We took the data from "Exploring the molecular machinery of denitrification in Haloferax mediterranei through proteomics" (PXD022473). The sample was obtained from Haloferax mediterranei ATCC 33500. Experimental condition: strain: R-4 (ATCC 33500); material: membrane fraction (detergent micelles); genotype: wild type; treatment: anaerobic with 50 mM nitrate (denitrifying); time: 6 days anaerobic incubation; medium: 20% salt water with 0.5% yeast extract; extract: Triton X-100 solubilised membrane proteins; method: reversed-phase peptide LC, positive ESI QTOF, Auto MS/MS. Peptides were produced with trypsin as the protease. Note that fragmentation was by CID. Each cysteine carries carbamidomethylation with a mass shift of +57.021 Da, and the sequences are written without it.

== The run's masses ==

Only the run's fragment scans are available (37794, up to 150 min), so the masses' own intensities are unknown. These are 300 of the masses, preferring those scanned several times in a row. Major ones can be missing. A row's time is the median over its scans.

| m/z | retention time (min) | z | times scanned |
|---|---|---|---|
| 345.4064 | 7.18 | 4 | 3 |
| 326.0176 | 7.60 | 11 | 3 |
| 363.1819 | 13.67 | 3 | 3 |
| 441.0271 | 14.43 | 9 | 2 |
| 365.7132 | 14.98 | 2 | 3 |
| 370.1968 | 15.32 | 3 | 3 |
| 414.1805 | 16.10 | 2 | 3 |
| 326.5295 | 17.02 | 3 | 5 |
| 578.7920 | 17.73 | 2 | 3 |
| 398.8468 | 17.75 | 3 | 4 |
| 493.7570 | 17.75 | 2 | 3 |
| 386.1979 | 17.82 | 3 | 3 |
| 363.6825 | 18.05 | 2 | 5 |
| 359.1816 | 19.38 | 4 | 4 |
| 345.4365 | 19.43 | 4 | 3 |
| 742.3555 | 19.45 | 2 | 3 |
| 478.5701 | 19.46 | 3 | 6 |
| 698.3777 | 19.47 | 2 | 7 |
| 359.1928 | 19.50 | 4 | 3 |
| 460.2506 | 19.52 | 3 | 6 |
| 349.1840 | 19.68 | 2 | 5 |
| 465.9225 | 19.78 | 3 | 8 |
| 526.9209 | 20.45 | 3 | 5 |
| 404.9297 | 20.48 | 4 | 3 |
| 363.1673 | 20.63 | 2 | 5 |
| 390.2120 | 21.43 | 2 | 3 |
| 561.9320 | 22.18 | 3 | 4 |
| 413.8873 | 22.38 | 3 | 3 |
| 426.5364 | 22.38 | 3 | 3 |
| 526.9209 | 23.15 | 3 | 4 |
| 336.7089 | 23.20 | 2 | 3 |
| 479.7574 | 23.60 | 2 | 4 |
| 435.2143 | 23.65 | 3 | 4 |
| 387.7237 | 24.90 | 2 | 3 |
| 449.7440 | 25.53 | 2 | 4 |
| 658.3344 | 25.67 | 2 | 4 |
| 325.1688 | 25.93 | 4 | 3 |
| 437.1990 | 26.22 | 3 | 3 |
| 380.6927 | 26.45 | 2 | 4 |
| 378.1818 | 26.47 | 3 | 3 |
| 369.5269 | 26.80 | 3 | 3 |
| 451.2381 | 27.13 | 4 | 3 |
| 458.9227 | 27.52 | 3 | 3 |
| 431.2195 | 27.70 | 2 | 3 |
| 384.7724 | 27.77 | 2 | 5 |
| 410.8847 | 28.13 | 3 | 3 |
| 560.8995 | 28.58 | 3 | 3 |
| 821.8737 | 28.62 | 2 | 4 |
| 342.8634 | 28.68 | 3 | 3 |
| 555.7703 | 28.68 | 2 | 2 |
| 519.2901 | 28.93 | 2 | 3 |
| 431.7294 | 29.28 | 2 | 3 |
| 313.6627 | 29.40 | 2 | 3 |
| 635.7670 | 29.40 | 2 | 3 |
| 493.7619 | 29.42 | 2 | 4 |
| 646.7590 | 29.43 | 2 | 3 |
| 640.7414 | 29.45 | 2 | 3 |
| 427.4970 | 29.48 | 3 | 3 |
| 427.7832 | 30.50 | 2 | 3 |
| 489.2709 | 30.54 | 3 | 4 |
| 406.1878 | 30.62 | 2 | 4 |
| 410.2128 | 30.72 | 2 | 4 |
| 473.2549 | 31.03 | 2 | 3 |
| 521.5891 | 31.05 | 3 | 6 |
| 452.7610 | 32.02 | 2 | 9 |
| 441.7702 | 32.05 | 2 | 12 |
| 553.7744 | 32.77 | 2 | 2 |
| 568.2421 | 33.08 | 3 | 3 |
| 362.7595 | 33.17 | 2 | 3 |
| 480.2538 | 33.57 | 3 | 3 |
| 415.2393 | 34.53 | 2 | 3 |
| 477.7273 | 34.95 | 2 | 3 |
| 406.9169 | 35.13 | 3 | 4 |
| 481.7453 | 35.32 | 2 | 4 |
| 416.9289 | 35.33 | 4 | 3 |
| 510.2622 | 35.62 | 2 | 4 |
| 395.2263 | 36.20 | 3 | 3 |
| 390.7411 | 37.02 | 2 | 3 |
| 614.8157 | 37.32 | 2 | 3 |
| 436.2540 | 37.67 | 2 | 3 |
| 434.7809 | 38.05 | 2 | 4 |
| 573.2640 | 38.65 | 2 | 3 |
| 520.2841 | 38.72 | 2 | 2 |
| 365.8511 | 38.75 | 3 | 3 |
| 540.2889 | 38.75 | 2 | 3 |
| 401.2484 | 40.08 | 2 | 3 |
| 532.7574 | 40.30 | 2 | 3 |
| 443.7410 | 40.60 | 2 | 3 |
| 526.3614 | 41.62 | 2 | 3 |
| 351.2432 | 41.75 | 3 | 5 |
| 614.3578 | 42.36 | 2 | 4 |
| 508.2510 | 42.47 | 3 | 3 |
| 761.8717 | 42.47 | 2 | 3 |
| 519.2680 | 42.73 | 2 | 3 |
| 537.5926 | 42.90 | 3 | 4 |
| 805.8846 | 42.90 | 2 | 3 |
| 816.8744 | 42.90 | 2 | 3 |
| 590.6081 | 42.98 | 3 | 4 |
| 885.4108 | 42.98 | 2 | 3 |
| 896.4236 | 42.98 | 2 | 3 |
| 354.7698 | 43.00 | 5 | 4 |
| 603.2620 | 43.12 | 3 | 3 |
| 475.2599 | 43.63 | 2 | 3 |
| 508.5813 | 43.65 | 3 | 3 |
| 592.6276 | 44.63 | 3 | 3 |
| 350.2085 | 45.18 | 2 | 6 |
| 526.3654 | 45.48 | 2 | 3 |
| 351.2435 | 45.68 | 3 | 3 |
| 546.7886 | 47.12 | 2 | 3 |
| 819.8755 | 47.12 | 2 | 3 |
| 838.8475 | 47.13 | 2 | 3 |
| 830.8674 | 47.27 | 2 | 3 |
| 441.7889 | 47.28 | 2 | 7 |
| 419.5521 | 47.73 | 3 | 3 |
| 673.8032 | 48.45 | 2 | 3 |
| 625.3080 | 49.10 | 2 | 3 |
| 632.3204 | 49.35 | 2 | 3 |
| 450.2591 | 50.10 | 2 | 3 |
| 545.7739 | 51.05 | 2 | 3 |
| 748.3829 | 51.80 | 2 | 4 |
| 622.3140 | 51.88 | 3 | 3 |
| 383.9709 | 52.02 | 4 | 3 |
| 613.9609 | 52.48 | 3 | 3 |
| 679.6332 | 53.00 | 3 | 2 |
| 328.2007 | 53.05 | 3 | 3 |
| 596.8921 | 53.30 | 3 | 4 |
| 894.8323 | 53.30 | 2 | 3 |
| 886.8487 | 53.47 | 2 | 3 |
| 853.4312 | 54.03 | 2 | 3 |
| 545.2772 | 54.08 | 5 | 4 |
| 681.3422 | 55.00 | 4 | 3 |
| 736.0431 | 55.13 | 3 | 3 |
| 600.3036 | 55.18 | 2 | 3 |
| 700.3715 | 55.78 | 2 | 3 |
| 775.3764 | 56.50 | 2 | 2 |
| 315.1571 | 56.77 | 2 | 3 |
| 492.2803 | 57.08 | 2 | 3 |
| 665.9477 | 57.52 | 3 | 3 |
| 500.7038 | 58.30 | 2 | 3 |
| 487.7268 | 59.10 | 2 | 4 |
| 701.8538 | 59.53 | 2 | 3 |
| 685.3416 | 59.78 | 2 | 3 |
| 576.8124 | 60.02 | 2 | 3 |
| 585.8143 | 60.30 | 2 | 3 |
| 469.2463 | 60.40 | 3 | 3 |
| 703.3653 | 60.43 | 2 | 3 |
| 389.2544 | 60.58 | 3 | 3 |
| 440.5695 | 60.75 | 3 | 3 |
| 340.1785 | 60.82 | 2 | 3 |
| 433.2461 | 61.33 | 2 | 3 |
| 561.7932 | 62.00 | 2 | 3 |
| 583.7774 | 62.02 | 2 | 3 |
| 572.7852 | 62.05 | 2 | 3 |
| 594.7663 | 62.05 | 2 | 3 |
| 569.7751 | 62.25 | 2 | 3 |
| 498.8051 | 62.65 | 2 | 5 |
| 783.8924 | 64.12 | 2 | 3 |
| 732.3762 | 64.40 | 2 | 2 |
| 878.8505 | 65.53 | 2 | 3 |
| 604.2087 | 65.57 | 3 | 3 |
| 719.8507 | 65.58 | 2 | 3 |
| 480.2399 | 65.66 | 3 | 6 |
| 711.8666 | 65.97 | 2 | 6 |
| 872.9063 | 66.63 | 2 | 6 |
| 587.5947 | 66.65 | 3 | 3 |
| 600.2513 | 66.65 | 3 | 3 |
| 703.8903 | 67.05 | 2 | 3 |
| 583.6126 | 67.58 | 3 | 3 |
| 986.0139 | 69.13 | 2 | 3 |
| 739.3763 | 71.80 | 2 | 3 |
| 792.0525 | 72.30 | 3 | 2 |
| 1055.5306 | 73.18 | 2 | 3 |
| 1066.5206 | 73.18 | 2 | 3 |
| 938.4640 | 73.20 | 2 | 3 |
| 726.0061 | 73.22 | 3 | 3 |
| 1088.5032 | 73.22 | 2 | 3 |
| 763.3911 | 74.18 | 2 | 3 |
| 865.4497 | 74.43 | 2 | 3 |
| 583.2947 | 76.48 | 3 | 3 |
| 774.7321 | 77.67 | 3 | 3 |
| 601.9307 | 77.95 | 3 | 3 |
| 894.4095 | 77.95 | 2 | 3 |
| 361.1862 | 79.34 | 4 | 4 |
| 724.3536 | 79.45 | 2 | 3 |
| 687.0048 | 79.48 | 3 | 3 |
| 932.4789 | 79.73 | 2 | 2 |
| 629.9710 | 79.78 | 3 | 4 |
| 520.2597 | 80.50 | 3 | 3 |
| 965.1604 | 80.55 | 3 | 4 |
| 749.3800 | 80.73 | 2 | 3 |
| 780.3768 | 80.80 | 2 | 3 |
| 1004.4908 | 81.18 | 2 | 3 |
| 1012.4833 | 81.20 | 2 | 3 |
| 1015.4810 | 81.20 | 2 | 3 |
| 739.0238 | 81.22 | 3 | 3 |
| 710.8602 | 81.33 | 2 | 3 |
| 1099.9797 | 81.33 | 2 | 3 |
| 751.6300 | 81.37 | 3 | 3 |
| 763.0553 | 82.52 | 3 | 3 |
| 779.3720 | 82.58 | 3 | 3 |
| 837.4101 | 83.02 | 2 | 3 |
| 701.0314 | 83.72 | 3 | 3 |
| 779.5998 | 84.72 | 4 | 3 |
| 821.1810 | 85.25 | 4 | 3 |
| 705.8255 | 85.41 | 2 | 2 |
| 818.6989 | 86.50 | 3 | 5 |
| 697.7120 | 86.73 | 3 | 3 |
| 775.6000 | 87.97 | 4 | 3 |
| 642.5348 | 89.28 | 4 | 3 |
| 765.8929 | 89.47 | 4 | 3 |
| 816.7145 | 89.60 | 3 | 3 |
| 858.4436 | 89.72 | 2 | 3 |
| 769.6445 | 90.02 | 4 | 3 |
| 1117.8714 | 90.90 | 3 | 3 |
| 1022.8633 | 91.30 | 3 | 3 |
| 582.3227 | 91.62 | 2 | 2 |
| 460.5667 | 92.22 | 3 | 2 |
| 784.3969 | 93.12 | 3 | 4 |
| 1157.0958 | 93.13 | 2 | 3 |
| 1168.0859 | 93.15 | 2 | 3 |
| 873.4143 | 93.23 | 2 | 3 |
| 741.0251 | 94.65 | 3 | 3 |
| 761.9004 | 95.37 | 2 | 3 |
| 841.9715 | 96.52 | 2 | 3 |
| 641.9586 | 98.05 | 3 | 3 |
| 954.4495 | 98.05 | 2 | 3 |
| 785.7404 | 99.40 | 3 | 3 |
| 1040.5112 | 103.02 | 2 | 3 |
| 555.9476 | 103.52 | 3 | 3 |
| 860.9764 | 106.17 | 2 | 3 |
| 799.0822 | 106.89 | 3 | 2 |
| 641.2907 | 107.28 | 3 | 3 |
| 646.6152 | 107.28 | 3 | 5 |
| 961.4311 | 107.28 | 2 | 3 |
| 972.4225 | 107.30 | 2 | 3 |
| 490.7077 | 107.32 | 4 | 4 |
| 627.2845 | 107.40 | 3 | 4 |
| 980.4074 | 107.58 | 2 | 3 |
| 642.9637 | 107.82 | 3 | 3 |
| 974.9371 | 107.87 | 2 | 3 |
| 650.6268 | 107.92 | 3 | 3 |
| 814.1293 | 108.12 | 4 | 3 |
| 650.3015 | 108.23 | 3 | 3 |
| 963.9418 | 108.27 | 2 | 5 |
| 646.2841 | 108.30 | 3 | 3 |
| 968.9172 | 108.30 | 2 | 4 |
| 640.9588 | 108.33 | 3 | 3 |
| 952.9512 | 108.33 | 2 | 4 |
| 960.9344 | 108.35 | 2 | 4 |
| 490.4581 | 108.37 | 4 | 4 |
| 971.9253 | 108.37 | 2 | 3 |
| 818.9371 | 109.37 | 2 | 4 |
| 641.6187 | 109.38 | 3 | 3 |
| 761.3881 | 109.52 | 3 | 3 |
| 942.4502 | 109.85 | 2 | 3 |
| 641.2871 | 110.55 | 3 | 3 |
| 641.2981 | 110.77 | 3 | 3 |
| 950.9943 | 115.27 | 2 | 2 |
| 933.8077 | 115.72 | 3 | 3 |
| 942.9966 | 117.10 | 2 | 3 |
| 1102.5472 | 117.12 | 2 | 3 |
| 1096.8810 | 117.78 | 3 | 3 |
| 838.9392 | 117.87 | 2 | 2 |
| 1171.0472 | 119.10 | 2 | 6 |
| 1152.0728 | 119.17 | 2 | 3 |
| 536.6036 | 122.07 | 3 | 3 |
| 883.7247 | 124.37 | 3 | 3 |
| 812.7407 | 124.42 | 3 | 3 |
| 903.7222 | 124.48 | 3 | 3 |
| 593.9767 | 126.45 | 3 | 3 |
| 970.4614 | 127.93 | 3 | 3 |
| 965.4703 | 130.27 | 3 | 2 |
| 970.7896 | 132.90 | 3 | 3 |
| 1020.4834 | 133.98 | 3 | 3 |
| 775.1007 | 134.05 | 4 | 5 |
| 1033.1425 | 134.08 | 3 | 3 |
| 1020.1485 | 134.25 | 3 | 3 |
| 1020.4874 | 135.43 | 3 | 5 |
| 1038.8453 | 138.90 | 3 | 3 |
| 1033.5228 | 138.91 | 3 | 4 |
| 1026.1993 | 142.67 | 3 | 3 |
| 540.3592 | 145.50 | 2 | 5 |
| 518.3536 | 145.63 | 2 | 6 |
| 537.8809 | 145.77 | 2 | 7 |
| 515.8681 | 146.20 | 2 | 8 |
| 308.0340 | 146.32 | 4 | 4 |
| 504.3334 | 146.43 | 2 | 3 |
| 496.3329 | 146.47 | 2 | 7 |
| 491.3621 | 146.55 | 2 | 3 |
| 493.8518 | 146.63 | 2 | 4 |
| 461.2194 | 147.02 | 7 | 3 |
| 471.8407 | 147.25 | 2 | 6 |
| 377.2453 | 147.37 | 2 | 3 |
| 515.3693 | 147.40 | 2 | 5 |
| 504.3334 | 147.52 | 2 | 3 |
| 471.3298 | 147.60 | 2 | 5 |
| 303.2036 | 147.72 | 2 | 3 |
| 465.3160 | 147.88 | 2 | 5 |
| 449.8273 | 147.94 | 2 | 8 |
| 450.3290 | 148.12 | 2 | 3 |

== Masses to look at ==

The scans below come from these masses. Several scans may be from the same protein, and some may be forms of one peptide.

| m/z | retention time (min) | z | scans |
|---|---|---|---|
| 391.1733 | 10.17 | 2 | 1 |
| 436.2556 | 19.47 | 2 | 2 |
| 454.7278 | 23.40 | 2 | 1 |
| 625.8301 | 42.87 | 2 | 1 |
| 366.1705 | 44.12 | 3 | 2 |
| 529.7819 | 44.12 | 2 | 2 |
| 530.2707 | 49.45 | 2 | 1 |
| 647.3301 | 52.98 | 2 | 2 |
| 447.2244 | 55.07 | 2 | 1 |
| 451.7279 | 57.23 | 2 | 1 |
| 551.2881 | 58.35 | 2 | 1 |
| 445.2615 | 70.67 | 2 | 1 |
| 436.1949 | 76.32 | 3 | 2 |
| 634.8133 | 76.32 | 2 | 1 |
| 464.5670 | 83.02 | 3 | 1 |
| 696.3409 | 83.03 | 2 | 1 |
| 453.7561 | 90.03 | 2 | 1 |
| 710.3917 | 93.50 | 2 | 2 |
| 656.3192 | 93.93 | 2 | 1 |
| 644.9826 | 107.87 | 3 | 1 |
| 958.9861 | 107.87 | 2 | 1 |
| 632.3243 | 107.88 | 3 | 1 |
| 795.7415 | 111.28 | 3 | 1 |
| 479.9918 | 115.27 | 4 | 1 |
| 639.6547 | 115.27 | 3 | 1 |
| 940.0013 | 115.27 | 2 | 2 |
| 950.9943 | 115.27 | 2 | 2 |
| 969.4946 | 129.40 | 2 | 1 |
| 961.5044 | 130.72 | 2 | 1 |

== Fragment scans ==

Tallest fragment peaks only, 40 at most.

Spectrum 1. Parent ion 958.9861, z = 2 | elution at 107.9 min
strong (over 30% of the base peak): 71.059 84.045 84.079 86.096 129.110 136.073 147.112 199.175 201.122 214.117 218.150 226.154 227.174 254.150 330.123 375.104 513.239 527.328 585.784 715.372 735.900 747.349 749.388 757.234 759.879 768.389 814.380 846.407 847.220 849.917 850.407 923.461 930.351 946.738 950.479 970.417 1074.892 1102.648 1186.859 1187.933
Marked peaks: {"84.05": "immonium E-H2O", "84.08": "immonium K-NH3", "86.10": "immonium L/I", "136.07": "immonium Y", "147.11": "y1", "201.12": "y2-NH3", "218.15": "y2", "759.88": "y14-NH3++", "768.39": "y14++", "849.92": "y15++", "923.46": "y16++", "950.48": "prec-NH3++"}
Best candidate: AFYEQLLEGLVVGEEAK, carrying a sodium ion in place of a proton (+21.982 Da) at an undetermined site, probability 0.25

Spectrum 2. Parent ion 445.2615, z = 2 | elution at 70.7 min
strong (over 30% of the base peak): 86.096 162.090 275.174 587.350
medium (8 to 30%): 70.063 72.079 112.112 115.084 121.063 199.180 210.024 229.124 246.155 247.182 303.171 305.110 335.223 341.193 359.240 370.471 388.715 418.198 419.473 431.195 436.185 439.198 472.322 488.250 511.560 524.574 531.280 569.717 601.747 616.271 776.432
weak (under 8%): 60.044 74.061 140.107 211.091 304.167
Marked peaks: {"86.10": "immonium L/I", "112.11": "a1", "140.11": "b1", "246.16": "y2", "275.17": "a2", "303.17": "b2", "359.24": "y3", "418.20": "b3", "472.32": "y4", "531.28": "b4", "587.35": "y5"}
Best candidate: [Delta:H(2)C(2)]-LYDLIAR, probability 0.65

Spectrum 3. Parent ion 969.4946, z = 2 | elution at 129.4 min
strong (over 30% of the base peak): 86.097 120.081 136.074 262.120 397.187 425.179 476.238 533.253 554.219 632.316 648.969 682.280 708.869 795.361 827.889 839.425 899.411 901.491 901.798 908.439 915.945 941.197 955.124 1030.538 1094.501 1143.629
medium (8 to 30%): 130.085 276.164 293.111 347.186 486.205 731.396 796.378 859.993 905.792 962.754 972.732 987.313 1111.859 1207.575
Marked peaks: {"86.10": "immonium L/I", "120.08": "immonium F", "130.09": "y1-NH3", "136.07": "immonium Y", "262.12": "b2", "293.11": "int YE", "347.19": "y3", "397.19": "a3", "425.18": "b3", "476.24": "y4", "533.25": "y5", "554.22": "b4", "632.32": "y6", "682.28": "b5", "731.40": "y7", "795.36": "b6", "901.49": "y9", "908.44": "b7", "1030.54": "y10", "1094.50": "b9", "1143.63": "y11", "1207.58": "b10"}
Best candidate: [Carbamyl]-AFYEQLLEGLVVGEEAK, probability 0.90

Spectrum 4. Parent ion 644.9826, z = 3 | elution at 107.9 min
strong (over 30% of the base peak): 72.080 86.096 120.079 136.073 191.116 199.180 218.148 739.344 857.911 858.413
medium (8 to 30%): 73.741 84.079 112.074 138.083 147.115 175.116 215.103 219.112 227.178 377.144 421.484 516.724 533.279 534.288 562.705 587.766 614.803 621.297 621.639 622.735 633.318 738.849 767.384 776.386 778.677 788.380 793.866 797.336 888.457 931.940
Marked peaks: -
Best candidate: none found

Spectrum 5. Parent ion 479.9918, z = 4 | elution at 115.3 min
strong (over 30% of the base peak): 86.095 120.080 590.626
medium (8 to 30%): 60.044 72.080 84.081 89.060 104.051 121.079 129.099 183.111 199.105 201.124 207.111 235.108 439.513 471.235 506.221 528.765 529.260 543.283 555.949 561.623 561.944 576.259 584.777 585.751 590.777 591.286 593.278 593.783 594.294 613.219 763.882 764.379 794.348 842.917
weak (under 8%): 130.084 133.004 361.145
Marked peaks: -
Best candidate: none found

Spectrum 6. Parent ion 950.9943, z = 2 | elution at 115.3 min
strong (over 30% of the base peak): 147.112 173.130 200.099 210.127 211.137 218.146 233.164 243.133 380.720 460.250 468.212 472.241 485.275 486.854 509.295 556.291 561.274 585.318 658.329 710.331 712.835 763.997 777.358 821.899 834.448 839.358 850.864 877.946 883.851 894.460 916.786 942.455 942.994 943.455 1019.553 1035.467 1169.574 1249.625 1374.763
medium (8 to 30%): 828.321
Marked peaks: {"147.11": "y1", "218.15": "y2", "1169.57": "y10"}
Best candidate: FSGVDLIEFALNQNLAK with a sodium ion in place of a proton (+21.982 Da); the site is not settled, probability 0.30

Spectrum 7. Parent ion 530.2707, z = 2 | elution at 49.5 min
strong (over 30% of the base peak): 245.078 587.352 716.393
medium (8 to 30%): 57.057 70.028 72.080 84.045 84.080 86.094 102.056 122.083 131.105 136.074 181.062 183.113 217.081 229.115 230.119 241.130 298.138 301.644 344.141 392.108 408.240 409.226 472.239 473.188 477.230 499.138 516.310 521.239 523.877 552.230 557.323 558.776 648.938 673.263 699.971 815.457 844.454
Marked peaks: {"72.08": "immonium V", "84.05": "immonium E-H2O", "86.09": "immonium L/I", "102.06": "immonium E", "217.08": "a2", "245.08": "b2", "344.14": "b3", "408.24": "y7++", "473.19": "b4", "516.31": "y4", "587.35": "y5", "716.39": "y6", "815.46": "y7"}
Best candidate: N[Deamidated]EVEADLIR, probability 0.95

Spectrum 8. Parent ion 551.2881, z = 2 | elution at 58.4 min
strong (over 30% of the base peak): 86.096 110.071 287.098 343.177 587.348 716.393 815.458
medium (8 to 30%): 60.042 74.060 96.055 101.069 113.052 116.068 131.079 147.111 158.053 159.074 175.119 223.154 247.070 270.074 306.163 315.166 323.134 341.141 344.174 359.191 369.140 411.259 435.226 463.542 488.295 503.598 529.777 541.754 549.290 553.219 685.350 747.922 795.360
Against scan 7, this peptide measures about 42.03 Da heavier. Recurring here: that scan's y5, y6 and y7.
Marked peaks: {"86.10": "immonium L/I", "158.05": "b1", "175.12": "y1", "270.07": "b2-NH3", "287.10": "b2", "369.14": "b3-NH3", "587.35": "y5", "716.39": "y6", "815.46": "y7"}
Best candidate: [Carbamyl]-NEVEADLIR, probability 0.70

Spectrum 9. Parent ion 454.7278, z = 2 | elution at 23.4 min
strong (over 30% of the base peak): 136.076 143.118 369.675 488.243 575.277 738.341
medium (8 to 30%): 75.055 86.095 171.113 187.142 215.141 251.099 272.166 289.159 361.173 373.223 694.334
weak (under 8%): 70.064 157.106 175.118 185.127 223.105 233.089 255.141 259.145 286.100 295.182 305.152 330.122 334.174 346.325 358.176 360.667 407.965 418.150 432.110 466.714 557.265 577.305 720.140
Marked peaks: {"70.06": "immonium P", "86.10": "immonium L/I", "136.08": "immonium Y", "143.12": "a2", "171.11": "b2", "175.12": "y1", "255.14": "y2-NH3", "334.17": "b3", "360.67": "y6-H2O++", "369.68": "y6++", "373.22": "y3", "488.24": "y4", "557.27": "y5-H2O", "575.28": "y5", "738.34": "y6"}
Best candidate: GIYSDTPR, probability 0.99

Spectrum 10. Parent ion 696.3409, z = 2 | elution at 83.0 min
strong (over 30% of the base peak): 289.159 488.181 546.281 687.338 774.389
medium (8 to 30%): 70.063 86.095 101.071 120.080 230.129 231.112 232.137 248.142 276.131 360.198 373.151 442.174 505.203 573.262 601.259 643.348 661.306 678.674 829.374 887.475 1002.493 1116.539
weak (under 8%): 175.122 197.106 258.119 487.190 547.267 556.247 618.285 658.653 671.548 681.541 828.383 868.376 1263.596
Marked peaks: {"86.10": "immonium L/I", "101.07": "a1", "120.08": "immonium F", "175.12": "y1", "232.14": "y2", "248.14": "a2", "258.12": "b2-H2O", "276.13": "b2", "289.16": "y3", "360.20": "y4", "373.15": "b3-NH3", "487.19": "b4-H2O", "488.18": "b4-NH3", "505.20": "b4", "546.28": "y5", "601.26": "b5-NH3", "618.29": "b5", "661.31": "y6", "687.34": "prec-H2O++", "774.39": "y7", "828.38": "b7-H2O", "829.37": "b7-NH3", "887.48": "y8", "1002.49": "y9", "1116.54": "y10", "1263.60": "y11"}
Best candidate: QFNDILDWAGGR, probability 0.99

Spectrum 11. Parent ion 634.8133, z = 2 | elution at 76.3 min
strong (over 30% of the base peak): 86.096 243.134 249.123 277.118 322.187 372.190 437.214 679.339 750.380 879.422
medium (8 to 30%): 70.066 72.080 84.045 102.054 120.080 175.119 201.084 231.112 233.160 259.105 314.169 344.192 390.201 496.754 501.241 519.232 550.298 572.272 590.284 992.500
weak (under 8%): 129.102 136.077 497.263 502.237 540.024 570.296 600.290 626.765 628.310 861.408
Marked peaks: {"84.05": "immonium E-H2O", "86.10": "immonium L/I", "102.05": "a1", "120.08": "immonium F", "175.12": "y1", "243.13": "int LE", "249.12": "a2", "259.11": "b2-H2O", "277.12": "b2", "314.17": "int LEA", "322.19": "y2", "372.19": "b3-H2O", "390.20": "b3", "437.21": "y3", "496.75": "y8++", "501.24": "b4-H2O", "550.30": "y4", "570.30": "y9++", "572.27": "b5-H2O", "590.28": "b5", "679.34": "y5", "750.38": "y6", "861.41": "y7-H2O", "879.42": "y7", "992.50": "y8"}
Best candidate: EFLEAEIDFR, probability 0.99

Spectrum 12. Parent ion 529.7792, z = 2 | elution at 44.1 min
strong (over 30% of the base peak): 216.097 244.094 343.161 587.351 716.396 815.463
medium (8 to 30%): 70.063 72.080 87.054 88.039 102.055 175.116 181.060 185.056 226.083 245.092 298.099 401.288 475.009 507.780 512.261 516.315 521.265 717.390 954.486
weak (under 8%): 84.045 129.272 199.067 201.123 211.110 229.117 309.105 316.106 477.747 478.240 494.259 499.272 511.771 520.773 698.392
Compared with scan 7, this peptide measures about 0.98 Da lighter. Shared peaks include scan 7's y4, y5, y6 and y7. Moved by the same mass: scan 7's b2 to 244.09, b3 to 343.16.
Marked peaks: {"72.08": "immonium V", "84.05": "immonium E-H2O", "87.05": "a1", "88.04": "immonium D", "102.06": "immonium E", "201.12": "int EV-CO", "211.11": "int EV-H2O", "216.10": "a2", "226.08": "b2-H2O", "229.12": "int EV", "244.09": "b2", "343.16": "b3", "401.29": "y3", "516.32": "y4", "520.77": "prec-H2O++", "521.27": "prec-NH3++", "587.35": "y5", "716.40": "y6", "815.46": "y7"}
Best candidate: NEVEADLIR, probability 0.99

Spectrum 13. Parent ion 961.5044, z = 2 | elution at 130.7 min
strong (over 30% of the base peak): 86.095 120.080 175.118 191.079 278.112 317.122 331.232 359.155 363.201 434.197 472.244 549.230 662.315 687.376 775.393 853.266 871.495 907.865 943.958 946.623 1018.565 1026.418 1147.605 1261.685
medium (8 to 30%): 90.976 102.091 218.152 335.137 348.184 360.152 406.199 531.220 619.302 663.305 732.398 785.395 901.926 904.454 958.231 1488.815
Marked peaks: {"86.10": "immonium L/I", "120.08": "immonium F", "191.08": "b1", "218.15": "y2", "278.11": "b2", "317.12": "b3-H2O", "331.23": "y3", "335.14": "b3", "359.16": "int SGVD", "434.20": "b4", "531.22": "b5-H2O", "549.23": "b5", "662.32": "b6", "687.38": "y6", "775.39": "b7", "871.50": "y8", "904.45": "b8", "1018.57": "y9", "1147.61": "y10", "1488.82": "y13"}
Best candidate: [Carbamyl]-FSGVDLIEFALNQNLAK, probability 0.90

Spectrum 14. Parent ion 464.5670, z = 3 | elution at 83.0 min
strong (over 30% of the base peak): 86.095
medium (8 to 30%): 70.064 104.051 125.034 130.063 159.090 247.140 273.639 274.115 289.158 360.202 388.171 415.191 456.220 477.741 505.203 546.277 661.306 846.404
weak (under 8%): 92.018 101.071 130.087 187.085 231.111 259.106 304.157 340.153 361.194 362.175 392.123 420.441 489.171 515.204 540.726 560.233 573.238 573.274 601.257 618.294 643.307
Same neutral mass as scan 10, at another charge and at about the same time. Shared peaks include that scan's b4, b5, y3, y4, y5 and y6.
Marked peaks: {"86.10": "immonium L/I", "101.07": "a1", "159.09": "immonium W", "259.11": "b2-NH3", "273.64": "y5++", "289.16": "y3", "360.20": "y4", "505.20": "b4", "546.28": "y5", "601.26": "b5-NH3", "618.29": "b5", "643.31": "y6-H2O", "661.31": "y6", "846.40": "b7"}
Best candidate: QFNDILDWAGGR, probability 0.90

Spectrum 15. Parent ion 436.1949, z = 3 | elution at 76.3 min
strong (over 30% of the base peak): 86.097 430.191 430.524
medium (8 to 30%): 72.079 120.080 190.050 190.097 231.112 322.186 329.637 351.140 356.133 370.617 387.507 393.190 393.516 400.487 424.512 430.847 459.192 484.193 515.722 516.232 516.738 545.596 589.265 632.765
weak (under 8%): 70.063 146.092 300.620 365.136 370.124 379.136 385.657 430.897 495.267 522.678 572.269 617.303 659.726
Marked peaks: -
Best candidate: none found

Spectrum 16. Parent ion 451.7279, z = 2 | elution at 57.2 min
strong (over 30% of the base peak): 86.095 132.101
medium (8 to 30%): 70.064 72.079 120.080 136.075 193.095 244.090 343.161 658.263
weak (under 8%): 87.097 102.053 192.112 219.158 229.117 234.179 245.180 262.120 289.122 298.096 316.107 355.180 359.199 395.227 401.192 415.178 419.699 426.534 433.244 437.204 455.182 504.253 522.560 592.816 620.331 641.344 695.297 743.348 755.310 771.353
Compared with scan 12, this peptide measures about 156.10 Da lighter. Shared peaks include that scan's b2 and b3. Moved by the same mass: scan 12's y3 to 245.18 (y2 here).
Marked peaks: {"72.08": "immonium V", "86.10": "immonium L/I", "87.10": "immonium L/I 13C", "102.05": "immonium E", "132.10": "y1", "229.12": "int EV", "244.09": "b2", "245.18": "y2", "343.16": "b3", "415.18": "int VEAD", "455.18": "b4-NH3", "641.34": "y6-H2O", "658.26": "b6", "743.35": "a7", "771.35": "b7"}
Best candidate: NEVEADLI, probability 0.90

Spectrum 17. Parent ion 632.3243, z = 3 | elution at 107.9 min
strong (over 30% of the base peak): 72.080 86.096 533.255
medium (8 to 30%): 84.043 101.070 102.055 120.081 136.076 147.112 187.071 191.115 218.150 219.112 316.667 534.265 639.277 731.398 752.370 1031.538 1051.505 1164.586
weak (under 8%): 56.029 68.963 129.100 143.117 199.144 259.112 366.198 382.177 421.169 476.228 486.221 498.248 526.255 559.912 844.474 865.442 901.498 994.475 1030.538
Compared with scan 3, this peptide measures about 43.02 Da lighter. Shared peaks include scan 3's y4, y5, y7, y9 and y10.
Marked peaks: {"72.08": "immonium V", "84.04": "immonium E-H2O", "86.10": "immonium L/I", "101.07": "immonium Q", "102.06": "immonium E", "120.08": "immonium F", "136.08": "immonium Y", "147.11": "y1", "187.07": "int EG", "191.12": "a2", "199.14": "int VV", "218.15": "y2", "219.11": "b2", "316.67": "y6++", "366.20": "y7++", "382.18": "b3", "421.17": "int YEQ", "476.23": "y4", "533.26": "y5", "639.28": "b5", "731.40": "y7", "752.37": "b6", "844.47": "y8", "865.44": "b7", "901.50": "y9", "994.48": "b8", "1030.54": "y10", "1051.51": "b9", "1164.59": "b10"}
Best candidate: AFYEQLLEGLVVGEEAK, probability 0.90

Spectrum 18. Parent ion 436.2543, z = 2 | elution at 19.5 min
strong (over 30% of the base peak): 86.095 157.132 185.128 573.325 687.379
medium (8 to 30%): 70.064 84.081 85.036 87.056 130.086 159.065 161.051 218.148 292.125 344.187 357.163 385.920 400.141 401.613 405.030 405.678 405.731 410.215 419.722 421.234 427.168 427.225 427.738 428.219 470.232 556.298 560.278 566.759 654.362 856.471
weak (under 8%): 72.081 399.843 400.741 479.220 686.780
Marked peaks: {"84.08": "immonium K-NH3", "86.10": "immonium L/I", "130.09": "y1-NH3", "157.13": "a2", "185.13": "b2", "218.15": "y2", "344.19": "y6++", "400.74": "y7++", "427.23": "b4", "427.74": "prec-NH3++", "470.23": "int LNQN", "556.30": "y5-NH3", "573.33": "y5", "654.36": "b6", "687.38": "y6"}
Best candidate: ALNQNLAK, probability 0.95

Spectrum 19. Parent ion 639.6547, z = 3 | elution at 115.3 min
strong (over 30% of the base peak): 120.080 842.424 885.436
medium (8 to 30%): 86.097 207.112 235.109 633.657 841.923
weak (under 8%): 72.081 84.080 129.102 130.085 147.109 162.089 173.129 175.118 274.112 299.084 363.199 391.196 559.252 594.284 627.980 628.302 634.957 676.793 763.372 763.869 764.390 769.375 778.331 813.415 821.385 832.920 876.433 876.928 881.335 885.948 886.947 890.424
Marked peaks: -
Best candidate: unknown

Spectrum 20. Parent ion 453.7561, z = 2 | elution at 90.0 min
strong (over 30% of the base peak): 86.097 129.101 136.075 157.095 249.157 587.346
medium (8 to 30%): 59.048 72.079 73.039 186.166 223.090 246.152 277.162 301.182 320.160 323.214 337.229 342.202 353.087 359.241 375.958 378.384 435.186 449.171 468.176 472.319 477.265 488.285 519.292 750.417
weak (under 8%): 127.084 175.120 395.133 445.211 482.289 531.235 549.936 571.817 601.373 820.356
Marked peaks: {"86.10": "immonium L/I", "129.10": "a1", "136.08": "immonium Y", "157.10": "b1", "175.12": "y1", "246.15": "y2", "320.16": "b2", "342.20": "int DLI", "359.24": "y3", "435.19": "b3", "472.32": "y4", "587.35": "y5", "750.42": "y6"}
Best candidate: [Carbamyl]-LYDLIAR, probability 0.85

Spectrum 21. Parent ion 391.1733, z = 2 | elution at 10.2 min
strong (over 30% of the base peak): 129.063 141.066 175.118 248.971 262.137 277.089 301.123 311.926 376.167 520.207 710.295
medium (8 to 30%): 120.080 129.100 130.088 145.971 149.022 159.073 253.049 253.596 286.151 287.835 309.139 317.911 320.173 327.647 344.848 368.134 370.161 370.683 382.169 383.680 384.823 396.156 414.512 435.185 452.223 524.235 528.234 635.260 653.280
Marked peaks: {"120.08": "immonium F", "129.06": "b2", "130.09": "y1-NH3", "262.14": "y2", "382.17": "prec-H2O++", "520.21": "b5", "524.24": "y4", "635.26": "y5-H2O", "653.28": "y5", "710.30": "y6"}
Best candidate: AGEFDDK, probability 0.90

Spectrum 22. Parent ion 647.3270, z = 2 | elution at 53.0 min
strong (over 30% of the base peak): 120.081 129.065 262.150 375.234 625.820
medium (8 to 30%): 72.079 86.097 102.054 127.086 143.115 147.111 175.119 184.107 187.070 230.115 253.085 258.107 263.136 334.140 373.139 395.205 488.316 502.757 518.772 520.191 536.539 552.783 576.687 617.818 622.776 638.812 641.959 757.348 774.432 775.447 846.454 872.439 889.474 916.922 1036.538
Marked peaks: {"86.10": "immonium L/I", "102.05": "immonium E", "120.08": "immonium F", "129.07": "b2", "175.12": "y1", "187.07": "int GE", "230.12": "a3", "258.11": "b3", "262.15": "y2", "334.14": "int GEF", "375.23": "y3", "488.32": "y4", "518.77": "y8++", "638.81": "prec-NH3++", "872.44": "y7-NH3", "889.47": "y7", "1036.54": "y8"}
Best candidate: AGEFDDK[Carbamyl]LISR, probability 0.90

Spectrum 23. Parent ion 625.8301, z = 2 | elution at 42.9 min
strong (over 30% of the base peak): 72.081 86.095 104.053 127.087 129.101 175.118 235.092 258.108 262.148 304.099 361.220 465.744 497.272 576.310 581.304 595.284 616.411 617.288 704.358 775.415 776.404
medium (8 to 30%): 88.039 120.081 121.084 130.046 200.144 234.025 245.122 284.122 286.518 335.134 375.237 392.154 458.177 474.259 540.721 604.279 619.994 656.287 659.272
Against scan 22, the neutral mass is about 42.99 Da lighter. Recurring here: that scan's b3, y1, y2 and y3. Moved by the same mass, divided by the ion's charge: that scan's y8++ to 497.27.
Marked peaks: {"86.10": "immonium L/I", "88.04": "immonium D", "120.08": "immonium F", "175.12": "y1", "245.12": "y2-NH3", "258.11": "b3", "262.15": "y2", "375.24": "y3", "497.27": "y8++", "581.30": "y10-H2O++", "616.41": "y5"}
Best candidate: AGEFDDKLISR, probability 0.90

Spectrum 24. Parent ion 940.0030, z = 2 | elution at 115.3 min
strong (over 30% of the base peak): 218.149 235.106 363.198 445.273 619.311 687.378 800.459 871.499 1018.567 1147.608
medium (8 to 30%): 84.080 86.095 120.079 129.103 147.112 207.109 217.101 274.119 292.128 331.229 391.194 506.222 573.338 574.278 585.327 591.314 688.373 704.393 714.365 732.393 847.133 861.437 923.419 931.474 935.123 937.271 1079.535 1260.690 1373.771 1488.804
Against scan 13, this peptide measures about 43.00 Da lighter. The peaks in common include that scan's y2, y3, y6, y8, y9, y10 and y13. Shifted by that mass: scan 13's b2 to 235.11, b3 to 292.13, b4 to 391.19, b5 to 506.22, b6 to 619.31.
Marked peaks: {"84.08": "immonium K-NH3", "86.10": "immonium L/I", "120.08": "immonium F", "129.10": "y1-H2O", "147.11": "y1", "207.11": "a2", "217.10": "b2-H2O", "218.15": "y2", "235.11": "b2", "274.12": "b3-H2O", "292.13": "b3", "331.23": "y3", "363.20": "a4", "391.19": "b4", "445.27": "y4", "506.22": "b5", "573.34": "y5", "591.31": "a6", "619.31": "b6", "687.38": "y6", "704.39": "a7", "732.39": "b7", "800.46": "y7", "861.44": "b8", "871.50": "y8", "931.47": "prec-NH3++", "1018.57": "y9", "1079.54": "b10", "1147.61": "y10", "1260.69": "y11", "1373.77": "y12", "1488.80": "y13"}
Best candidate: FSGVDLIEFALNQNLAK, probability 0.99

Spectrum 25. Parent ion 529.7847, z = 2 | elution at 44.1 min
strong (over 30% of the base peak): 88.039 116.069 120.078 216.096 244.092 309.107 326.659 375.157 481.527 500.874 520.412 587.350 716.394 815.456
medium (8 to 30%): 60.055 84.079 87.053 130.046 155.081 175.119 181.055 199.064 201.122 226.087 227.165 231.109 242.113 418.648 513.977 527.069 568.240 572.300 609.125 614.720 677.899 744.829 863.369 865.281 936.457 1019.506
Same precursor as scan 12 and at about the same time. Shared peaks include scan 12's b2, y5, y6 and y7.
Marked peaks: {"88.04": "immonium D", "175.12": "y1", "216.10": "a2", "244.09": "b2", "587.35": "y5", "716.39": "y6", "815.46": "y7"}
Best candidate: NEVEADLIR, probability 0.90

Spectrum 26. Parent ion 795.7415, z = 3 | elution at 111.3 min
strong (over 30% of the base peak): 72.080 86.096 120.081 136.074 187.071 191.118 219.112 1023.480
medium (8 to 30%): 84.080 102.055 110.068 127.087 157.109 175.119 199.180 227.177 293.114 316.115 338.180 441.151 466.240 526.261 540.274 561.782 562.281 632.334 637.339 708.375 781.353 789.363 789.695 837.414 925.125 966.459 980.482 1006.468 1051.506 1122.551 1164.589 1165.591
Relative to scan 17, the neutral mass is about 490.25 Da heavier. The peaks in common include scan 17's b2, b9 and b10. Shifted by that mass, divided by the ion's charge: scan 17's y4 to 966.46 (y7 here), y6++ to 561.78 (y9++ here).
Marked peaks: {"72.08": "immonium V", "86.10": "immonium L/I", "102.06": "immonium E", "120.08": "immonium F", "136.07": "immonium Y", "157.11": "y1-H2O", "175.12": "y1", "187.07": "int EG", "191.12": "a2", "199.18": "int LL-CO", "219.11": "b2", "227.18": "int LL", "293.11": "int YE", "316.12": "int GEE", "338.18": "y2", "466.24": "y3", "561.78": "y9++", "562.28": "y9++ 13C", "637.34": "y4", "708.38": "y5", "837.41": "y6", "966.46": "y7", "1023.48": "y8", "1051.51": "b9", "1122.55": "y9", "1164.59": "b10", "1165.59": "b10 13C"}
Best candidate: AFYEQLLEGLVVGEEAK[Carbamyl]QYR, probability 0.90

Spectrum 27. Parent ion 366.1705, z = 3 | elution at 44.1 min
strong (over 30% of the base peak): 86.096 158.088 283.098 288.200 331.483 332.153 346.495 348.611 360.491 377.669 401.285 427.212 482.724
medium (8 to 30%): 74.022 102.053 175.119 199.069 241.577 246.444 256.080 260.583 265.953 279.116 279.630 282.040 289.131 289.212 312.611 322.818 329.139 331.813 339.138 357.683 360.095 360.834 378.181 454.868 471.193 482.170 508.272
Marked peaks: {"86.10": "immonium L/I", "102.05": "immonium E", "158.09": "y1-NH3", "175.12": "y1", "288.20": "y2", "360.49": "prec-NH3+++", "377.67": "y6++", "401.29": "y3", "427.21": "y7++", "482.72": "y8-H2O++"}
Best candidate: NEVEADLIR, carrying a calcium ion in place of two protons (+37.947 Da) at an undetermined site, probability 0.90

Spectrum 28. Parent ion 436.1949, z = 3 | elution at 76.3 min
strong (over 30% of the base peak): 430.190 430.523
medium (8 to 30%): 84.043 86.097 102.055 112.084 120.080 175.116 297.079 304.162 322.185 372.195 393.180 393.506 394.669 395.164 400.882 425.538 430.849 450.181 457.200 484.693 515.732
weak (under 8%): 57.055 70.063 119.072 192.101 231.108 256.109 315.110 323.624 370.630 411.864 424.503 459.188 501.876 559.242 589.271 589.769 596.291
Against scan 11, this peptide measures about 37.95 Da heavier. Recurring here: that scan's y1 and y2. Shifted by that mass, divided by the ion's charge: scan 11's y8++ to 515.73, y9++ to 589.27.
Marked peaks: {"86.10": "immonium L/I", "102.06": "a1", "120.08": "immonium F", "175.12": "y1", "322.19": "y2", "372.20": "b3-H2O", "393.18": "y9+++", "430.19": "prec-H2O+++", "430.52": "prec-NH3+++", "450.18": "y7-H2O++", "459.19": "y7++", "515.73": "y8++", "589.27": "y9++", "589.77": "y9++ 13C"}
Best candidate: EFLEAEIDFR and a calcium ion in place of two protons (+37.947 Da), position not fixed by the fragments, probability 0.90

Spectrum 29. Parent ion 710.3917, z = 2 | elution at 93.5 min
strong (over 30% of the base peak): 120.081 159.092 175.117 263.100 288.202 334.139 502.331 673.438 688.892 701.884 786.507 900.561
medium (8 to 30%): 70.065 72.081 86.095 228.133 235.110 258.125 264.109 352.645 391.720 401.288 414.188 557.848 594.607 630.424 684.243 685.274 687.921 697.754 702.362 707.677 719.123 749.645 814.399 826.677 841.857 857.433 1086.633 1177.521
Marked peaks: {"86.10": "immonium L/I", "120.08": "immonium F", "159.09": "immonium W", "175.12": "y1", "228.13": "int NI", "235.11": "a2", "263.10": "b2", "288.20": "y2", "334.14": "b3", "401.29": "y3", "502.33": "y4", "673.44": "y5", "701.88": "prec-NH3++", "786.51": "y6", "900.56": "y7", "1086.63": "y8"}
Best candidate: FDAWNIK[Carbamyl]TIIR, probability 0.90

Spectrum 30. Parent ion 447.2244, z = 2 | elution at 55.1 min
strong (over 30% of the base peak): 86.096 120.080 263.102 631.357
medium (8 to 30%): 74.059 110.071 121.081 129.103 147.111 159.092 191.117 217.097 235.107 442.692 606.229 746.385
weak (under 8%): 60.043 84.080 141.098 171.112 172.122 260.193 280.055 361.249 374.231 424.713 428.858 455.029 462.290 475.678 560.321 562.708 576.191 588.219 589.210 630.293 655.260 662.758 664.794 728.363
Marked peaks: {"84.08": "immonium K-NH3", "86.10": "immonium L/I", "120.08": "immonium F", "129.10": "y1-H2O", "147.11": "y1", "159.09": "immonium W", "235.11": "a2", "260.19": "y2", "263.10": "b2", "560.32": "y4", "631.36": "y5", "728.36": "y6-H2O", "746.39": "y6"}
Best candidate: FDAWNIK, probability 0.90

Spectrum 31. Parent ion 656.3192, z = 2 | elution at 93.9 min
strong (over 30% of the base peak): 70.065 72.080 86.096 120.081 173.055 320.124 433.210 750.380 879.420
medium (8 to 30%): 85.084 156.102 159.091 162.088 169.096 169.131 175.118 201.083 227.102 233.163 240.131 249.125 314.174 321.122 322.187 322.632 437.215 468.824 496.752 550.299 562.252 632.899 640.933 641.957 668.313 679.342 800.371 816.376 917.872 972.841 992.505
Against scan 11, this peptide measures about 43.01 Da heavier. The peaks in common include that scan's y2, y3, y4, y5, y6, y7, y8 and y8++. Moved by the same mass: that scan's b2 to 320.12, b3 to 433.21.
Marked peaks: {"86.10": "immonium L/I", "120.08": "immonium F", "173.06": "b1", "175.12": "y1", "320.12": "b2", "322.19": "y2", "433.21": "b3", "437.22": "y3", "496.75": "y8++", "550.30": "y4", "562.25": "b4", "679.34": "y5", "750.38": "y6", "879.42": "y7", "992.51": "y8"}
Best candidate: [Carbamyl]-EFLEAEIDFR, probability 0.90

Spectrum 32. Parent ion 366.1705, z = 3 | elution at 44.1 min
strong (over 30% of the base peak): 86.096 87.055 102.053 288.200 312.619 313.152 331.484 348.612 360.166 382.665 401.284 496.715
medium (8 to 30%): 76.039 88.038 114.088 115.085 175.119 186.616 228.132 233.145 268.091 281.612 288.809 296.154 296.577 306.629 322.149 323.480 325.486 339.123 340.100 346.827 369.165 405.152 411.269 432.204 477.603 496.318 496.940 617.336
The same precursor as scan 27 and at about the same time. A modification may sit on another residue here, which would move the fragments between the two sites. Recurring here: scan 27's y1, y2 and y3.
Marked peaks: {"86.10": "immonium L/I", "87.06": "a1", "175.12": "y1", "288.20": "y2", "313.15": "y5++", "360.17": "prec-H2O+++", "369.17": "y6-NH3++", "401.28": "y3"}
Best candidate: NEVEADLIR + a calcium ion in place of two protons (+37.947 Da) (site open), probability 0.90

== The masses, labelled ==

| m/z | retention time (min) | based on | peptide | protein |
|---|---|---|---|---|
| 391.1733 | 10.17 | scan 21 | AGEFDDK | atpC |
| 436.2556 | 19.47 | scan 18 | ALNQNLAK | atpC |
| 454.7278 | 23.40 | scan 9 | GIYSDTPR | atpC |
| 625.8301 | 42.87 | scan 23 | AGEFDDKLISR | atpC |
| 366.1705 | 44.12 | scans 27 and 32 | NEVEADLIR with a calcium ion in place of two protons (+37.947 Da); the site is not settled | atpC |
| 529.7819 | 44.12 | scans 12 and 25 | NEVEADLIR | atpC |
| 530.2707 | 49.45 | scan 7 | N[Deamidated]EVEADLIR | atpC |
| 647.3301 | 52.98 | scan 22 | AGEFDDK[Carbamyl]LISR | atpC |
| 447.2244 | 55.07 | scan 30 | FDAWNIK | atpC |
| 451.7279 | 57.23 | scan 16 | NEVEADLI | atpC |
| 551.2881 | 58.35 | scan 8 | [Carbamyl]-NEVEADLIR (uncertain) | atpC, if the peptide is right |
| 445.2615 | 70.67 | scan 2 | [Delta:H(2)C(2)]-LYDLIAR (uncertain) | atpC, if the peptide is right |
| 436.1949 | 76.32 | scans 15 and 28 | EFLEAEIDFR with a calcium ion in place of two protons (+37.947 Da); the site is not settled | atpC |
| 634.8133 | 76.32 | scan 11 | EFLEAEIDFR | atpC |
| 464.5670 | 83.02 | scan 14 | QFNDILDWAGGR | atpC |
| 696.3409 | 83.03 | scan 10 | QFNDILDWAGGR | atpC |
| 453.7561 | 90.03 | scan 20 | [Carbamyl]-LYDLIAR | atpC |
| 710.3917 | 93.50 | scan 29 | FDAWNIK[Carbamyl]TIIR | atpC |
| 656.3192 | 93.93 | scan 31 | [Carbamyl]-EFLEAEIDFR | atpC |
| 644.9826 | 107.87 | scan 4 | unknown | - |
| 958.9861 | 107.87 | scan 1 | AFYEQLLEGLVVGEEAK, carrying a sodium ion in place of a proton (+21.982 Da) at an undetermined site (only a guess) | atpC, if the peptide is right |
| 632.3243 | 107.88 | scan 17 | AFYEQLLEGLVVGEEAK | atpC |
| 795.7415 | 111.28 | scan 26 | AFYEQLLEGLVVGEEAK[Carbamyl]QYR | atpC |
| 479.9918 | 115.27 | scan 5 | unknown | - |
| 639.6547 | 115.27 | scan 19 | unknown | - |
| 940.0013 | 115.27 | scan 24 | FSGVDLIEFALNQNLAK | atpC |
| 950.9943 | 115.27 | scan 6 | FSGVDLIEFALNQNLAK with a sodium ion in place of a proton (+21.982 Da) (unlocalised) (only a guess) | atpC, if the peptide is right |
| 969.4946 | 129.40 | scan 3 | [Carbamyl]-AFYEQLLEGLVVGEEAK | atpC |
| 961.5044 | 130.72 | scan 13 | [Carbamyl]-FSGVDLIEFALNQNLAK | atpC |

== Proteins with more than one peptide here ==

- Scans 3, 7, 9, 10, 11, 12, 13, 14, 16, 17, 18, 20, 21, 22, 23, 24, 25, 26, 27, 28, 29, 30, 31 and 32: 14 peptides of A-type ATP synthase subunit C (atpC, I3R1C9). These scans cover residues 60-95, 100-138 and 184-213 of its 348 residues. Scans 1, 2, 6 and 8 may belong here too.